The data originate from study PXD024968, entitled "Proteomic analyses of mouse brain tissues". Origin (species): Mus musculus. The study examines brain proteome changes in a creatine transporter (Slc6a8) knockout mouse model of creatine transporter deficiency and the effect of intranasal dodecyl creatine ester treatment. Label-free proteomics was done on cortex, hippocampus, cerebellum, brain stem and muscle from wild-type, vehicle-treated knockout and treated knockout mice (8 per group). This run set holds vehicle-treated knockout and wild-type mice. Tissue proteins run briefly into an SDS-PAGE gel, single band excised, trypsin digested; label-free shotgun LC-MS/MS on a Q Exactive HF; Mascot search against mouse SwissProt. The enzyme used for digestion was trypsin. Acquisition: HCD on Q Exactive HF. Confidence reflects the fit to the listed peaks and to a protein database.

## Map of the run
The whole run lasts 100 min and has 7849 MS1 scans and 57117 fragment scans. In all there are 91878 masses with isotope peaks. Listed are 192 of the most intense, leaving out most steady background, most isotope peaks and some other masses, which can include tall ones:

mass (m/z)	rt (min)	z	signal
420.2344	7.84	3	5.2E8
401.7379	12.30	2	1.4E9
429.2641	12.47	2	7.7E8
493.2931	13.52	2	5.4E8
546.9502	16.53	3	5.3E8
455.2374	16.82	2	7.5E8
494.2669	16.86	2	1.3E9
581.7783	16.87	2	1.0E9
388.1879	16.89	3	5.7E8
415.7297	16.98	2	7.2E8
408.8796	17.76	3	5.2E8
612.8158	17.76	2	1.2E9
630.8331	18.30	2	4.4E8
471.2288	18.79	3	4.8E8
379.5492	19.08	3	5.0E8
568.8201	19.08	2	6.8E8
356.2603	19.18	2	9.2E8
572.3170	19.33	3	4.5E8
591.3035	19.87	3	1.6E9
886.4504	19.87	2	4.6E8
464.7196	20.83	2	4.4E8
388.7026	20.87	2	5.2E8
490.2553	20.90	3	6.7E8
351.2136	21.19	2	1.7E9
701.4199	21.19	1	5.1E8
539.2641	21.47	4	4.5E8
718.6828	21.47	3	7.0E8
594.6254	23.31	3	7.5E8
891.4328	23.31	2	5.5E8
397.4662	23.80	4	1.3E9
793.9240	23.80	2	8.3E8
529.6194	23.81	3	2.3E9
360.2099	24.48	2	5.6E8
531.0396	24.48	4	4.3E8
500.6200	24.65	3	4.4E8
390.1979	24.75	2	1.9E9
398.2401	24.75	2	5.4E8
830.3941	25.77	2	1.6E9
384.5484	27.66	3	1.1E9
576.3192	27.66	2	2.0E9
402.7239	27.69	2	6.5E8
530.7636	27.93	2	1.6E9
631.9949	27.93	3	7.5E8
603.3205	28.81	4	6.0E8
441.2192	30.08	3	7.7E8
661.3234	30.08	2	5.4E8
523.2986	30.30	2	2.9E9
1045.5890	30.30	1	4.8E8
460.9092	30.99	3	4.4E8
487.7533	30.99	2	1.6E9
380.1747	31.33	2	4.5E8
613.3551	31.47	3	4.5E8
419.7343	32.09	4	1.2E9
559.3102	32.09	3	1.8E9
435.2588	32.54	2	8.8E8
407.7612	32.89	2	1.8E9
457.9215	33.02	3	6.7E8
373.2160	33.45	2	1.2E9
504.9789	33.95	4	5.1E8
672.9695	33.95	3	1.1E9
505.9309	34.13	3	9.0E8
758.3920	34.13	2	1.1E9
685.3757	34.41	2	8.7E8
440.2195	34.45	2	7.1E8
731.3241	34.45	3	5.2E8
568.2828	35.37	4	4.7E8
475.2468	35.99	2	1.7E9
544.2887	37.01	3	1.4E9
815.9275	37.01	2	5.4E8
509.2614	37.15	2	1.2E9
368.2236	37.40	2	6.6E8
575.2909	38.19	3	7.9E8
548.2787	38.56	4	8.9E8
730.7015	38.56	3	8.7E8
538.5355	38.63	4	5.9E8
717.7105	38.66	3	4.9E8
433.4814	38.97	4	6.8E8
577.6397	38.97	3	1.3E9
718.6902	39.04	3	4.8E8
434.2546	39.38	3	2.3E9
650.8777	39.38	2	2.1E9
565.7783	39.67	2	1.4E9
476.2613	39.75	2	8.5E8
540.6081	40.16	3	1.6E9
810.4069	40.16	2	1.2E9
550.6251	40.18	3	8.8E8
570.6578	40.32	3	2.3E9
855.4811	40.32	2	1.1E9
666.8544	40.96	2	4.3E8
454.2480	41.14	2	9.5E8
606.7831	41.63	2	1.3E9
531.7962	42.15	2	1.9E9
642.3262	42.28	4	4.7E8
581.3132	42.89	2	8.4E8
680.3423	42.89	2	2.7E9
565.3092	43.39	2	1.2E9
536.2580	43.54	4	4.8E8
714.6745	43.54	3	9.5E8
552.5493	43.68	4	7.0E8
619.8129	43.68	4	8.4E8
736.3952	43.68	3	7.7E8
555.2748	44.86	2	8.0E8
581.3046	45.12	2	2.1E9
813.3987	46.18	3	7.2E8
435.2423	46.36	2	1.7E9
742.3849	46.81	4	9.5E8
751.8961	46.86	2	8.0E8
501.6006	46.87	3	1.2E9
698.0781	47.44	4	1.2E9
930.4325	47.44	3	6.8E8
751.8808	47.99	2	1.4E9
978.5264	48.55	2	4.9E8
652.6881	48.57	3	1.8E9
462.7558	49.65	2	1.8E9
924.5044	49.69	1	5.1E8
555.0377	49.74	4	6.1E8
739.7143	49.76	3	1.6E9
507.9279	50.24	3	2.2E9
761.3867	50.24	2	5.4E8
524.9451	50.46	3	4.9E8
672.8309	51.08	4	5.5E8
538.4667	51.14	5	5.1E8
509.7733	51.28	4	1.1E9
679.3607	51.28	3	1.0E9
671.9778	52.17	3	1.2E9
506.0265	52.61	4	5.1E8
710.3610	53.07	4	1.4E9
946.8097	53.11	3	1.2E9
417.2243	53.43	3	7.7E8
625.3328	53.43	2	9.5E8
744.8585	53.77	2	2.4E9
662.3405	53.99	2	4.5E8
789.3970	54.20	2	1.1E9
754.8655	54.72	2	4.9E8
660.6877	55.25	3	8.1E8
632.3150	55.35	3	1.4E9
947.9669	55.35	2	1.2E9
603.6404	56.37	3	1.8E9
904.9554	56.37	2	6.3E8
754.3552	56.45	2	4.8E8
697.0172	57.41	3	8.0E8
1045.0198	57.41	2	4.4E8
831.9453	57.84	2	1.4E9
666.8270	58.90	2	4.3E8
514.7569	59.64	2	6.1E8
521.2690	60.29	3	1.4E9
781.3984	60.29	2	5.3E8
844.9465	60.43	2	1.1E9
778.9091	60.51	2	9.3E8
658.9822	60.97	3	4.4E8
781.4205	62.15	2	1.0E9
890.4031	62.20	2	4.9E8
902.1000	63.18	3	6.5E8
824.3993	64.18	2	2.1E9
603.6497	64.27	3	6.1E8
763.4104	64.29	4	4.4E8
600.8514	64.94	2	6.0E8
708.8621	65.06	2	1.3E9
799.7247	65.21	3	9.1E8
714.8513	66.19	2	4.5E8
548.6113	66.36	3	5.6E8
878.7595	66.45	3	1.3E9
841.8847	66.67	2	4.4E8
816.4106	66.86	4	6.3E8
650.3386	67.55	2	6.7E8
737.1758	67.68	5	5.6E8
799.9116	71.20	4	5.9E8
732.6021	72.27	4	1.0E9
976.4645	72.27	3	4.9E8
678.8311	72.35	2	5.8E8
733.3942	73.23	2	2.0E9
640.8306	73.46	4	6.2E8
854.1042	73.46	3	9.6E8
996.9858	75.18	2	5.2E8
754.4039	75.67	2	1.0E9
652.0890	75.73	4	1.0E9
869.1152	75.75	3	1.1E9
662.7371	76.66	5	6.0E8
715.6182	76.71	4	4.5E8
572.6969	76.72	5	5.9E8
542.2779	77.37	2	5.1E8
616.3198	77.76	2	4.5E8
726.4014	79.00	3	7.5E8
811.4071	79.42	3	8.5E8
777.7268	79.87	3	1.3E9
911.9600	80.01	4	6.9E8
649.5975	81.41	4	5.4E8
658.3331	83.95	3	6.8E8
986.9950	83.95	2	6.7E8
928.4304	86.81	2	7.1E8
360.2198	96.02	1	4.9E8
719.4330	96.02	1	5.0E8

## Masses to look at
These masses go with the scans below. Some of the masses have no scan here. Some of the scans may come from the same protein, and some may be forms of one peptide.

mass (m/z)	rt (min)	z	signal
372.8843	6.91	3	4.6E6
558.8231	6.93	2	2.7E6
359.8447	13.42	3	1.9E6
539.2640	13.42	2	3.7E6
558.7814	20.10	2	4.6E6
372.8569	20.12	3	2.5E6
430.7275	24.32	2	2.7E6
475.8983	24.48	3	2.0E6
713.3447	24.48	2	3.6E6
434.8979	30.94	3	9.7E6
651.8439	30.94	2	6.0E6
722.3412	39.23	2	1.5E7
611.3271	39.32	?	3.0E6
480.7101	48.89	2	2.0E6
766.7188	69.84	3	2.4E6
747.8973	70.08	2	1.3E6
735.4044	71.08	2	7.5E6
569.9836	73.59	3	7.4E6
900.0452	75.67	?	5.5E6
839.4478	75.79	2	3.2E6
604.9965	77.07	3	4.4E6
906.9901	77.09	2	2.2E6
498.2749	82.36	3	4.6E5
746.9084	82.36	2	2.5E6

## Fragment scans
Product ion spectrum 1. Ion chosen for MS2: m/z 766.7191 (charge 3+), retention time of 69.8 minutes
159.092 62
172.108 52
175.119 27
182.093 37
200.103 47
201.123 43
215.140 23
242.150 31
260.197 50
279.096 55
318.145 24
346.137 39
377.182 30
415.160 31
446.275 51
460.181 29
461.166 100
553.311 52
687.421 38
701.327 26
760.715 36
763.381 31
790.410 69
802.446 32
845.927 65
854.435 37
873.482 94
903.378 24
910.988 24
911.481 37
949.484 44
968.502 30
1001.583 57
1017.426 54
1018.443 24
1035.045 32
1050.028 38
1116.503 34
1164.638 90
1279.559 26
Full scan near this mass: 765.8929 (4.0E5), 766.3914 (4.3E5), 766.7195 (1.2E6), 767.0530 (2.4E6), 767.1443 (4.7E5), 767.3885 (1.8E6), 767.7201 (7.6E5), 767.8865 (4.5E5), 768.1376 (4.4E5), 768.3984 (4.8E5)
Best match: QAYDLQSDNVYKADLQWLK
Assignment confidence: high, 99%
Protein: Nebulin (Neb, A0A571BF58)
Explained peaks: 260.197: y2; 446.275: y3; 687.421: y5; 802.446: y6; 873.482: y7; 1001.583: y8; 1164.638: y9; 790.410: y13++; 854.435: y14++; 910.988: y15++; 968.502: y16++; 1050.028: y17++; 200.103: b2; 845.927: y14-NH3++; 182.093: b2-H2O; 346.137: b3-NH3; 460.181: b4-H2O; 461.166: b4-NH3; 701.327: b6-H2O; 903.378: b8-H2O; 1017.426: b9-H2O; 1116.503: b10-H2O; 1279.559: b11-H2O; 172.108: a2; 760.715: p-H2O+++; 242.150: internal LQ; 279.096: internal YD; 377.182: internal NVY; 159.092: imm. W; 911.481: y15++ isotope

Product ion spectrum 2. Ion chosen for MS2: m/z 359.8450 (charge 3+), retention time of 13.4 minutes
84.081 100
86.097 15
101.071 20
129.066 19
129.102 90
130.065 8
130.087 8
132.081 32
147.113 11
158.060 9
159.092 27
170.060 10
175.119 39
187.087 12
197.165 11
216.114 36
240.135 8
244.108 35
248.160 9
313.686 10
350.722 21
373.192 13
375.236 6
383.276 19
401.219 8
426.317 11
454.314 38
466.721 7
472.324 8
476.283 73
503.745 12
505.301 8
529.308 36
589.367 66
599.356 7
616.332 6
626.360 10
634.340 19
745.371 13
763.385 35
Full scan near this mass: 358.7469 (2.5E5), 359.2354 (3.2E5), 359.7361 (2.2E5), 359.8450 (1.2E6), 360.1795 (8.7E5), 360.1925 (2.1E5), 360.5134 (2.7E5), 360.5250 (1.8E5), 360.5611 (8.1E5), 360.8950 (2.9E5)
Best match: AGWEEEKTK
Assignment confidence: high, 99%
Protein: Nebulin (Neb, A0A571BF58)
Explained peaks: 147.113: y1; 248.160: y2; 505.301: y4; 634.340: y5; 763.385: y6; 503.745: y8++; 129.066: b2; 129.102: y1-H2O; 130.087: y1-NH3; 616.332: y5-H2O; 745.371: y6-H2O; 373.192: y6-H2O++; 466.721: y7-NH3++; 101.071: a2; 84.081: imm. K-NH3; 159.092: imm. W

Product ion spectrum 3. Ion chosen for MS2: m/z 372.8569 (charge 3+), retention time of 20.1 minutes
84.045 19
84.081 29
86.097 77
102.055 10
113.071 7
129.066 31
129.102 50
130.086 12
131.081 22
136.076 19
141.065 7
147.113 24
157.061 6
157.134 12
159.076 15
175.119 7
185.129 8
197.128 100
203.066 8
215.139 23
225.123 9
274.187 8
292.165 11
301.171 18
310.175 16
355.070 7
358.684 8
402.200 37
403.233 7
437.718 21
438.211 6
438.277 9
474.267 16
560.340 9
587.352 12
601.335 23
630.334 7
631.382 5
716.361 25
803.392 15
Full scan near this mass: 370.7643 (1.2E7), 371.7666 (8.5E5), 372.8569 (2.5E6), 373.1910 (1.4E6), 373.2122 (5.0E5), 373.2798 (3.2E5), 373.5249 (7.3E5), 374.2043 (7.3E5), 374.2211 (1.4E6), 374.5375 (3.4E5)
Best match: EIASDYKYK
Assignment confidence: high, 99%
Protein: Nebulin (Neb, A0A571BF58)
Explained peaks: 147.113: y1; 310.175: y2; 601.335: y4; 301.171: y4++; 716.361: y5; 358.684: y5++; 803.392: y6; 402.200: y6++; 437.718: y7++; 129.102: y1-H2O; 130.086: y1-NH3; 292.165: y2-H2O; 225.123: b2-H2O; 102.055: a1; 215.139: a2; 131.081: internal AS-CO; 141.065: internal AS-H2O; 157.134: internal IA-CO; 159.076: internal AS; 185.129: internal IA; 203.066: internal SD; 84.045: imm. E-H2O; 84.081: imm. K-NH3; 86.097: imm. L/I; 136.076: imm. Y

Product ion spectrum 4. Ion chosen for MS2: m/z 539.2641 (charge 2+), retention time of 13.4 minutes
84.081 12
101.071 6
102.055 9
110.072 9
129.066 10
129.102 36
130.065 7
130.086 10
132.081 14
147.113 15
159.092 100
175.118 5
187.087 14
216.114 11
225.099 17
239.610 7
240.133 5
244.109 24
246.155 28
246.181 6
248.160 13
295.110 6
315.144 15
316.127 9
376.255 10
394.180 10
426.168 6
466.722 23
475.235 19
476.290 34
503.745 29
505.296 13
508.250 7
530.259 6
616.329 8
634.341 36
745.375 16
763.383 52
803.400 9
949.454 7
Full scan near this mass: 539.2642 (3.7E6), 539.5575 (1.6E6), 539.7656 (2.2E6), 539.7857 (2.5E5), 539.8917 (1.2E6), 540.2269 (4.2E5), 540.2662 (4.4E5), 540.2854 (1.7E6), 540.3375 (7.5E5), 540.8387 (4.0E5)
The same neutral mass as scan 2, in a different charge state and at about the same time. Shared peaks include that scan's b2, y1, y2, y4, y5, y6 and y8++.
Best match: AGWEEEKTK
Assignment confidence: high, 99%
Protein: Nebulin (Neb, A0A571BF58)
Explained peaks: 147.113: y1; 248.160: y2; 376.255: y3; 505.296: y4; 634.341: y5; 763.383: y6; 949.454: y7; 475.235: y7++; 503.745: y8++; 129.066: b2; 315.144: b3; 129.102: y1-H2O; 130.086: y1-NH3; 616.329: y5-H2O; 745.375: y6-H2O; 466.722: y7-NH3++; 101.071: a2; 530.259: p-H2O++; 216.114: internal GW-CO; 244.109: internal GW; 316.127: internal WE; 84.081: imm. K-NH3; 102.055: imm. E; 159.092: imm. W

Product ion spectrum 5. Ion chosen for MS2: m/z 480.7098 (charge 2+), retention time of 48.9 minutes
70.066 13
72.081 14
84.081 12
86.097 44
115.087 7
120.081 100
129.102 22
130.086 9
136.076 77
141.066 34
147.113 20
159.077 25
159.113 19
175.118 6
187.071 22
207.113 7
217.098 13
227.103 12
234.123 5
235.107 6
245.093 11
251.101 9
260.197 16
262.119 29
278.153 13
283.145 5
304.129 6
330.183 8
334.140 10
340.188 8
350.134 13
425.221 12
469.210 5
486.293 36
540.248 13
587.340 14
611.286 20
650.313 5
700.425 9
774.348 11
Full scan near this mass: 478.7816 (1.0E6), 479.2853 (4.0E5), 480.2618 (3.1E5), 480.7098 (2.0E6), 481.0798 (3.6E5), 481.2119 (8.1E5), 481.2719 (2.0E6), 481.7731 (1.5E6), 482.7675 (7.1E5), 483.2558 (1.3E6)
Best match: ADYADFMK
Assignment confidence: high, 99%
Protein: Nebulin (Neb, A0A571BF58)
Explained peaks: 147.113: y1; 278.153: y2; 425.221: y3; 540.248: y4; 611.286: y5; 774.348: y6; 187.071: b2; 350.134: b3; 129.102: y1-H2O; 130.086: y1-NH3; 159.077: a2; 207.113: internal YA-CO; 235.107: internal YA; 334.140: internal ADF; 84.081: imm. K-NH3; 120.081: imm. F; 136.076: imm. Y

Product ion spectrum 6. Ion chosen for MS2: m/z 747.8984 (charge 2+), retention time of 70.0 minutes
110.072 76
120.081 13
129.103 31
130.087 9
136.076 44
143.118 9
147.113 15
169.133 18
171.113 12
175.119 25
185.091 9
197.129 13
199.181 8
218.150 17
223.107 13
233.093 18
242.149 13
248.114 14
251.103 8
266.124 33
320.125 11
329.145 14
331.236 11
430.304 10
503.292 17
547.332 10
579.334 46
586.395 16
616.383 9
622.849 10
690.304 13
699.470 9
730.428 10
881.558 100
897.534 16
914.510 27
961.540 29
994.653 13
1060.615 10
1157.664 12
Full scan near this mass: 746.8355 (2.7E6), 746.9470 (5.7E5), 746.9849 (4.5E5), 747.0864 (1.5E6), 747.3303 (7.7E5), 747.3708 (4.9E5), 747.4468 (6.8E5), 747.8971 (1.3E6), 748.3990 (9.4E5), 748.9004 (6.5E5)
Best match: YSSPVDM[Oxidation]LGVVLAK
Assignment confidence: high, 99%
Protein: Nebulin (Neb, A0A571BF58)
Explained peaks: 147.113: y1; 218.150: y2; 331.236: y3; 430.304: y4; 586.395: y6; 699.470: y7; 961.540: y9; 1060.615: y10; 1157.664: y11; 579.334: y11++; 622.849: y12++; 251.103: b2; 129.103: y1-H2O; 130.087: y1-NH3; 547.332: y11-CH4SO++; 233.093: b2-H2O; 320.125: b3-H2O; 223.107: a2; 136.076: imm. Y

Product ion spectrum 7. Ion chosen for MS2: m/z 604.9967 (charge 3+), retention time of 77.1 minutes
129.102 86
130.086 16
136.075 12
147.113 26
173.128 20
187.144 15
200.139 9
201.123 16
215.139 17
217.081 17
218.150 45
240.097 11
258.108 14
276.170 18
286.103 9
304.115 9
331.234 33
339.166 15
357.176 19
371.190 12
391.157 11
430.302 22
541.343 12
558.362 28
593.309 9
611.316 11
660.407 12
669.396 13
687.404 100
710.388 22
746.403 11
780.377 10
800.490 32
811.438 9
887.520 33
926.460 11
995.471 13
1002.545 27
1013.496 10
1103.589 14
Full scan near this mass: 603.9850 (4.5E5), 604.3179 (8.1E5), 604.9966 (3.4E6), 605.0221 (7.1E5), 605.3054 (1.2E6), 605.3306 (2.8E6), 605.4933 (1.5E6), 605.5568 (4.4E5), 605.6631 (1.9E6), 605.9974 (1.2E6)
Best match: FKFTSVTDSLEQVLAK
Assignment confidence: high, 99%
Protein: Nebulin (Neb, A0A571BF58)
Explained peaks: 147.113: y1; 218.150: y2; 331.234: y3; 430.302: y4; 558.362: y5; 687.404: y6; 800.490: y7; 887.520: y8; 1002.545: y9; 1103.589: y10; 276.170: b2; 611.316: b5; 710.388: b6; 811.438: b7; 926.460: b8; 1013.496: b9; 129.102: y1-H2O; 130.086: y1-NH3; 200.139: y2-H2O; 201.123: y2-NH3; 669.396: y6-H2O; 593.309: b5-H2O; 217.081: internal TD; 240.097: internal EQ-H2O; 258.108: internal EQ; 286.103: internal TDS-H2O; 304.115: internal TDS; 339.166: internal EQV-H2O; 357.176: internal EQV; 371.190: internal LEQ

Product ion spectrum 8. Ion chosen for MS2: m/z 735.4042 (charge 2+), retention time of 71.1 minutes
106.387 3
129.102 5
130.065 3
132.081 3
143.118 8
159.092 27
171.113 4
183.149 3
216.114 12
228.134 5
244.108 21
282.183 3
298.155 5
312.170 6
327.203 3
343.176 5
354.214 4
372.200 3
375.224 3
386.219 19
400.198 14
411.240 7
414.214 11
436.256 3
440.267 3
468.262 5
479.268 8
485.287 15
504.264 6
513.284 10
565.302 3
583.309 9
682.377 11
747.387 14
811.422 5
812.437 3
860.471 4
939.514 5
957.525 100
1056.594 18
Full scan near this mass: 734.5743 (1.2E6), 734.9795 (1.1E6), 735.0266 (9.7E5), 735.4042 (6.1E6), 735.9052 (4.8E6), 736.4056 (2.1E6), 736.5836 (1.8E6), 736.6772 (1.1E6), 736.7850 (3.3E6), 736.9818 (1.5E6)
Best match: GIGWVPIGSVEVEK
Assignment confidence: fairly high, 95%
Protein: Nebulin (Neb, A0A571BF58)
Explained peaks: 375.224: y3; 504.264: y4; 747.387: y7; 860.471: y8; 957.525: y9; 479.268: y9++; 1056.594: y10; 171.113: b2; 228.134: b3; 414.214: b4; 513.284: b5; 129.102: y1-H2O; 939.514: y9-H2O; 143.118: a2; 386.219: a4; 485.287: a5; 216.114: internal GW-CO; 244.108: internal GW; 343.176: internal GWV; 583.309: internal PIGSVE; 159.092: imm. W

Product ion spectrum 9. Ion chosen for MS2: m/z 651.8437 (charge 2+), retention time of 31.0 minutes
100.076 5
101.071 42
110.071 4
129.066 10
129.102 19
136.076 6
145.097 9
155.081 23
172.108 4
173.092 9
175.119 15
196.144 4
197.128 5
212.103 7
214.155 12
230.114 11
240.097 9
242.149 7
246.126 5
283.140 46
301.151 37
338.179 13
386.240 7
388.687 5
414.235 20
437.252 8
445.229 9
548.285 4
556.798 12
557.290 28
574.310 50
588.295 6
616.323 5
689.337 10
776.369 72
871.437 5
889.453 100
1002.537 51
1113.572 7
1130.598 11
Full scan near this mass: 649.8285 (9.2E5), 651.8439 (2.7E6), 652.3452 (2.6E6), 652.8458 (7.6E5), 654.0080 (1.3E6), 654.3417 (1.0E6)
Best match: ATQILSDHVYR
Assignment confidence: high, 99%
Protein: Nebulin (Neb, A0A571BF58)
Explained peaks: 175.119: y1; 338.179: y2; 437.252: y3; 574.310: y4; 689.337: y5; 776.369: y6; 388.687: y6++; 889.453: y7; 445.229: y7++; 1002.537: y8; 1130.598: y9; 616.323: y10++; 173.092: b2; 301.151: b3; 414.235: b4; 871.437: y7-H2O; 1113.572: y9-NH3; 556.798: y9-H2O++; 155.081: b2-H2O; 283.140: b3-H2O; 145.097: a2; 386.240: a4; 212.103: internal TQ-H2O; 214.155: internal QI-CO; 230.114: internal TQ; 242.149: internal QI; 101.071: imm. Q; 110.071: imm. H; 136.076: imm. Y

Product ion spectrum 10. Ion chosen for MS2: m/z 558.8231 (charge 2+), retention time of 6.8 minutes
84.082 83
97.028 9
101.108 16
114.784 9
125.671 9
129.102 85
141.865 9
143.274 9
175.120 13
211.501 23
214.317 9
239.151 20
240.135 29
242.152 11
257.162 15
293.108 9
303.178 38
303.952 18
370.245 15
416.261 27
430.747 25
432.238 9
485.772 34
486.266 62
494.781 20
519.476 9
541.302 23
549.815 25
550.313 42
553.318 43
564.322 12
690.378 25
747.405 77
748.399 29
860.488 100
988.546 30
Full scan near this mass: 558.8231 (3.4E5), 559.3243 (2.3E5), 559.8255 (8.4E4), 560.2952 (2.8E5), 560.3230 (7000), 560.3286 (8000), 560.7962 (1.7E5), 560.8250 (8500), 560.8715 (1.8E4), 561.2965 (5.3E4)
Best match: KQLGHHIGAR
Assignment confidence: high, 99%
Protein: Nebulin (Neb, A0A571BF58)
Explained peaks: 175.120: y1; 303.178: y3; 416.261: y4; 553.318: y5; 690.378: y6; 747.405: y7; 860.488: y8; 430.747: y8++; 988.546: y9; 494.781: y9++; 257.162: b2; 370.245: b3; 564.322: b5; 486.266: y9-NH3++; 239.151: b2-H2O; 240.135: b2-NH3; 101.108: a1; 549.815: p-H2O++; 550.313: p-NH3++; 242.152: internal QL; 84.082: imm. K-NH3

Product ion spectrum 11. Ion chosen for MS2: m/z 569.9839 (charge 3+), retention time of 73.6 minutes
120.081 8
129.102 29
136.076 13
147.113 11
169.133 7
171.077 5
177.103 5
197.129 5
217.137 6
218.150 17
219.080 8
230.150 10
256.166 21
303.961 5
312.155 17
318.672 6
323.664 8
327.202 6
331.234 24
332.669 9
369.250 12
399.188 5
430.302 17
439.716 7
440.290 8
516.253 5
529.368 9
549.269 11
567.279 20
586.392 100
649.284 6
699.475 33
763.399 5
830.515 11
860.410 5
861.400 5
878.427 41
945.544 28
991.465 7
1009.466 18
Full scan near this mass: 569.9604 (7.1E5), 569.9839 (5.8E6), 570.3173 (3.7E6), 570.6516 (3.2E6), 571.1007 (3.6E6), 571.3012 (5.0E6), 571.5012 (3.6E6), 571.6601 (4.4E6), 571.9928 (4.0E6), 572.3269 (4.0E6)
Against scan 6, the neutral mass is about 213.15 Da heavier. The peaks in common include scan 6's y1, y2, y3, y4, y6 and y7.
Best match: TKYSSPVDMLGVVLAK
Assignment confidence: high, 99%
Protein: Nebulin (Neb, A0A571BF58)
Explained peaks: 147.113: y1; 218.150: y2; 331.234: y3; 430.302: y4; 529.368: y5; 586.392: y6; 699.475: y7; 830.515: y8; 945.544: y9; 230.150: b2; 567.279: b5; 332.669: b6++; 763.399: b7; 878.427: b8; 439.716: b8++; 1009.466: b9; 129.102: y1-H2O; 549.269: b5-H2O; 323.664: b6-H2O++; 860.410: b8-H2O; 861.400: b8-NH3; 169.133: internal PV-CO; 197.129: internal PV; 256.166: internal GVV; 312.155: internal PVD; 369.250: internal LGVV; 399.188: internal SPVD; 136.076: imm. Y

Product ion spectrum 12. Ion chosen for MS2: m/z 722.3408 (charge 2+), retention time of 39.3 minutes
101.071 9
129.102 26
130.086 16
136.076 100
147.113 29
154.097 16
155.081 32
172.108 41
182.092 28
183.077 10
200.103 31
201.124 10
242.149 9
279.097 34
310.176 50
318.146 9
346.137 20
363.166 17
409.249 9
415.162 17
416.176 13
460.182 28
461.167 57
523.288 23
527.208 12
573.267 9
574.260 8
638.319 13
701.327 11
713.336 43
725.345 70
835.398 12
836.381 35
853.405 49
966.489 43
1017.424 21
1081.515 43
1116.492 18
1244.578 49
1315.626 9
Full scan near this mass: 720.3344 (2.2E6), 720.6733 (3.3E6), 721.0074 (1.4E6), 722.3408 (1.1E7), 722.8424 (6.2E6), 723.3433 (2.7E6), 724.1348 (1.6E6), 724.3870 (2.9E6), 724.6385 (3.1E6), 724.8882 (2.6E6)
Against scan 1, the neutral mass is about 854.47 Da lighter. Shared peaks include scan 1's b2. Moved by the same mass: that scan's y8 to 147.113 (y1 here), y9 to 310.176 (y2 here).
Best match: QAYDLQSDNVYK
Assignment confidence: high, 99%
Protein: Nebulin (Neb, A0A571BF58)
Explained peaks: 147.113: y1; 310.176: y2; 409.249: y3; 523.288: y4; 638.319: y5; 725.345: y6; 853.405: y7; 966.489: y8; 1081.515: y9; 1244.578: y10; 1315.626: y11; 200.103: b2; 363.166: b3; 129.102: y1-H2O; 130.086: y1-NH3; 835.398: y7-H2O; 836.381: y7-NH3; 182.092: b2-H2O; 183.077: b2-NH3; 346.137: b3-NH3; 460.182: b4-H2O; 461.167: b4-NH3; 573.267: b5-H2O; 701.327: b6-H2O; 1017.424: b9-H2O; 1116.492: b10-H2O; 101.071: a1; 172.108: a2; 713.336: p-H2O++; 242.149: internal LQ; 279.097: internal YD; 416.176: internal SDNV; 136.076: imm. Y

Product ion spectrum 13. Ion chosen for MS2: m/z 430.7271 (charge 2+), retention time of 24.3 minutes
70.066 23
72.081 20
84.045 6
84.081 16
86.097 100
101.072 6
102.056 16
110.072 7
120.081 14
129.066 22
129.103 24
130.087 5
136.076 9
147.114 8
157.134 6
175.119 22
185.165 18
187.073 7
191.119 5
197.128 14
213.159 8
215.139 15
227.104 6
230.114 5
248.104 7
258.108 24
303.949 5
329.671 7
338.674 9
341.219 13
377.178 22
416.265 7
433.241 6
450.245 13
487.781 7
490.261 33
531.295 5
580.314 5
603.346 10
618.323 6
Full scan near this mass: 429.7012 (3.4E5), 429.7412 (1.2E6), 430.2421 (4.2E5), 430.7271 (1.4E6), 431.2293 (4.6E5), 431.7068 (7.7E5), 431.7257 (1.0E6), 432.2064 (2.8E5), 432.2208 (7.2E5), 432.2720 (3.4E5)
Best match: AGEILSDR
Assignment confidence: high, 99%
Protein: Nebulin (Neb, A0A571BF58)
Explained peaks: 175.119: y1; 377.178: y3; 490.261: y4; 603.346: y5; 129.066: b2; 258.108: b3; 101.072: a2; 230.114: a3; 187.073: internal GE; 84.045: imm. E-H2O; 86.097: imm. L/I; 102.056: imm. E

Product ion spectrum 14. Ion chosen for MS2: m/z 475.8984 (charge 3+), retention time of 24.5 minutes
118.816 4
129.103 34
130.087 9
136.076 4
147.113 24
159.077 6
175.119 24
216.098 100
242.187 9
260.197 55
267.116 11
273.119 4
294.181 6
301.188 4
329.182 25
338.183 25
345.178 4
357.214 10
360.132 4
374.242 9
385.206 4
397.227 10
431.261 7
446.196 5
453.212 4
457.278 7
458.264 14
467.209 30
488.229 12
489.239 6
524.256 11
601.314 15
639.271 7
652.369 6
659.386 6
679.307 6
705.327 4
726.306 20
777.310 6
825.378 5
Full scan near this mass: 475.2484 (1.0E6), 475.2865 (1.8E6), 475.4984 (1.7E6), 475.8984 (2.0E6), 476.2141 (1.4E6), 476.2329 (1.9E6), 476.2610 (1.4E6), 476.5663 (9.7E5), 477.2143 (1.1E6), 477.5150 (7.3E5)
Best match: KC[Carbamidomethyl]QALVSDADYR
Assignment confidence: high, 99%
Protein: Nebulin (Neb, A0A571BF58)
Explained peaks: 175.119: y1; 338.183: y2; 453.212: y3; 639.271: y5; 726.306: y6; 825.378: y7; 488.229: b4; 601.314: b5; 385.206: b7-H2O++; 360.132: internal C[Carbamidomethyl]QA; 136.076: imm. Y

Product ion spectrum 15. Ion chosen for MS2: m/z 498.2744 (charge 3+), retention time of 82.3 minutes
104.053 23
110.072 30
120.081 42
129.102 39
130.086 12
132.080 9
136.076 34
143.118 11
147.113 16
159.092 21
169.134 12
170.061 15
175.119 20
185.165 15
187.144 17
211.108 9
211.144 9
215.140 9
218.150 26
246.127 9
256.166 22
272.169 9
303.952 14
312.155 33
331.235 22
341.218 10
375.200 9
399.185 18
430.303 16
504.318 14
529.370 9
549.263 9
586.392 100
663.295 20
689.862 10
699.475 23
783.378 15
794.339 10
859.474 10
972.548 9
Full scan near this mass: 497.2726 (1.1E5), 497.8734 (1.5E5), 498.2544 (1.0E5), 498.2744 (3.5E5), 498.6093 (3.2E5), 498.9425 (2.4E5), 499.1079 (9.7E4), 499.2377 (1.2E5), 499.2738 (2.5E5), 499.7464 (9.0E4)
Best match: YTSPVDMLGVVLAK
Assignment confidence: high, 99%
Protein: Nebulin (Neb, A0A571BF58)
Explained peaks: 147.113: y1; 218.150: y2; 331.235: y3; 430.303: y4; 529.370: y5; 586.392: y6; 699.475: y7; 663.295: b6; 794.339: b7; 129.102: y1-H2O; 130.086: y1-NH3; 256.166: internal GVV; 312.155: internal PVD; 399.185: internal SPVD; 104.053: imm. M; 136.076: imm. Y

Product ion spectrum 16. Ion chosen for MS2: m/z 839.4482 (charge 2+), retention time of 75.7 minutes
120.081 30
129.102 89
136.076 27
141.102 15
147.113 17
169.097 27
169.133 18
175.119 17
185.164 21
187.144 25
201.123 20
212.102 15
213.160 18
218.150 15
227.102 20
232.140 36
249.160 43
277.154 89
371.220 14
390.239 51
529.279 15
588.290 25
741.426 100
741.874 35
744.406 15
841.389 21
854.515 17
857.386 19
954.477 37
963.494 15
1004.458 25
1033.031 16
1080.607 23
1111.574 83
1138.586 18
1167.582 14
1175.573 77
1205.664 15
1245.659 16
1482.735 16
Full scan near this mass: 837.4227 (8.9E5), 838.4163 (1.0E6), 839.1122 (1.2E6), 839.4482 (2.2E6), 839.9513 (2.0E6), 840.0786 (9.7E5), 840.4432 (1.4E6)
Best match: YILLPDAM[Oxidation]NIELTR
Assignment confidence: fairly high, 90%
Protein: Nebulin (Neb, A0A571BF58)
Explained peaks: 175.119: y1; 963.494: y8; 1175.573: y10; 588.290: y10++; 277.154: b2; 390.239: b3; 1111.574: y10-CH4SO; 249.160: a2; 136.076: imm. Y

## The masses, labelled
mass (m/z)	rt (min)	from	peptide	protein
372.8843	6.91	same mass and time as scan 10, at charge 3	KQLGHHIGAR	Neb
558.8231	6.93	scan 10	KQLGHHIGAR	Neb
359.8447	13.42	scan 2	AGWEEEKTK	Neb
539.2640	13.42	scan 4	AGWEEEKTK	Neb
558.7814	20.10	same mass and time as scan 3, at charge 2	EIASDYKYK	Neb
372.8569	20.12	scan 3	EIASDYKYK	Neb
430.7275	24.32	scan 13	AGEILSDR	Neb
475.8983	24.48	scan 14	KC[Carbamidomethyl]QALVSDADYR	Neb
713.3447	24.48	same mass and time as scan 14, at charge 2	KC[Carbamidomethyl]QALVSDADYR	Neb
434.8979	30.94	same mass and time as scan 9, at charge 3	ATQILSDHVYR	Neb
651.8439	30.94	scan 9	ATQILSDHVYR	Neb
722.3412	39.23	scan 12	QAYDLQSDNVYK	Neb
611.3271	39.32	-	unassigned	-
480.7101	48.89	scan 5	ADYADFMK	Neb
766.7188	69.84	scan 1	QAYDLQSDNVYKADLQWLK	Neb
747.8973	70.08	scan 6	YSSPVDM[Oxidation]LGVVLAK	Neb
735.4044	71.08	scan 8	GIGWVPIGSVEVEK	Neb
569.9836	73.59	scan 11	TKYSSPVDMLGVVLAK	Neb
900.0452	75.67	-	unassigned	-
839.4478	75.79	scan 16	YILLPDAM[Oxidation]NIELTR	Neb
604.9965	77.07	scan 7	FKFTSVTDSLEQVLAK	Neb
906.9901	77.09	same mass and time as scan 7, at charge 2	FKFTSVTDSLEQVLAK	Neb
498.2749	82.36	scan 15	YTSPVDMLGVVLAK	Neb
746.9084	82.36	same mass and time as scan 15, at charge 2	YTSPVDMLGVVLAK	Neb

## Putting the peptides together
- Scans 1, 2, 3, 4, 5, 6, 7, 8, 9, 10, 11, 12, 13, 14, 15 and 16: 15 peptides of Nebulin (Neb, A0A571BF58). These scans cover residues 1781-1789, 1921-1928, 2139-2152, 2352-2377, 2552-2561, 2593-2608, 2640-2658, 2676-2686, 2935-2950, 3754-3762, 3874-3887 and 3891-3898 of its 7523 residues.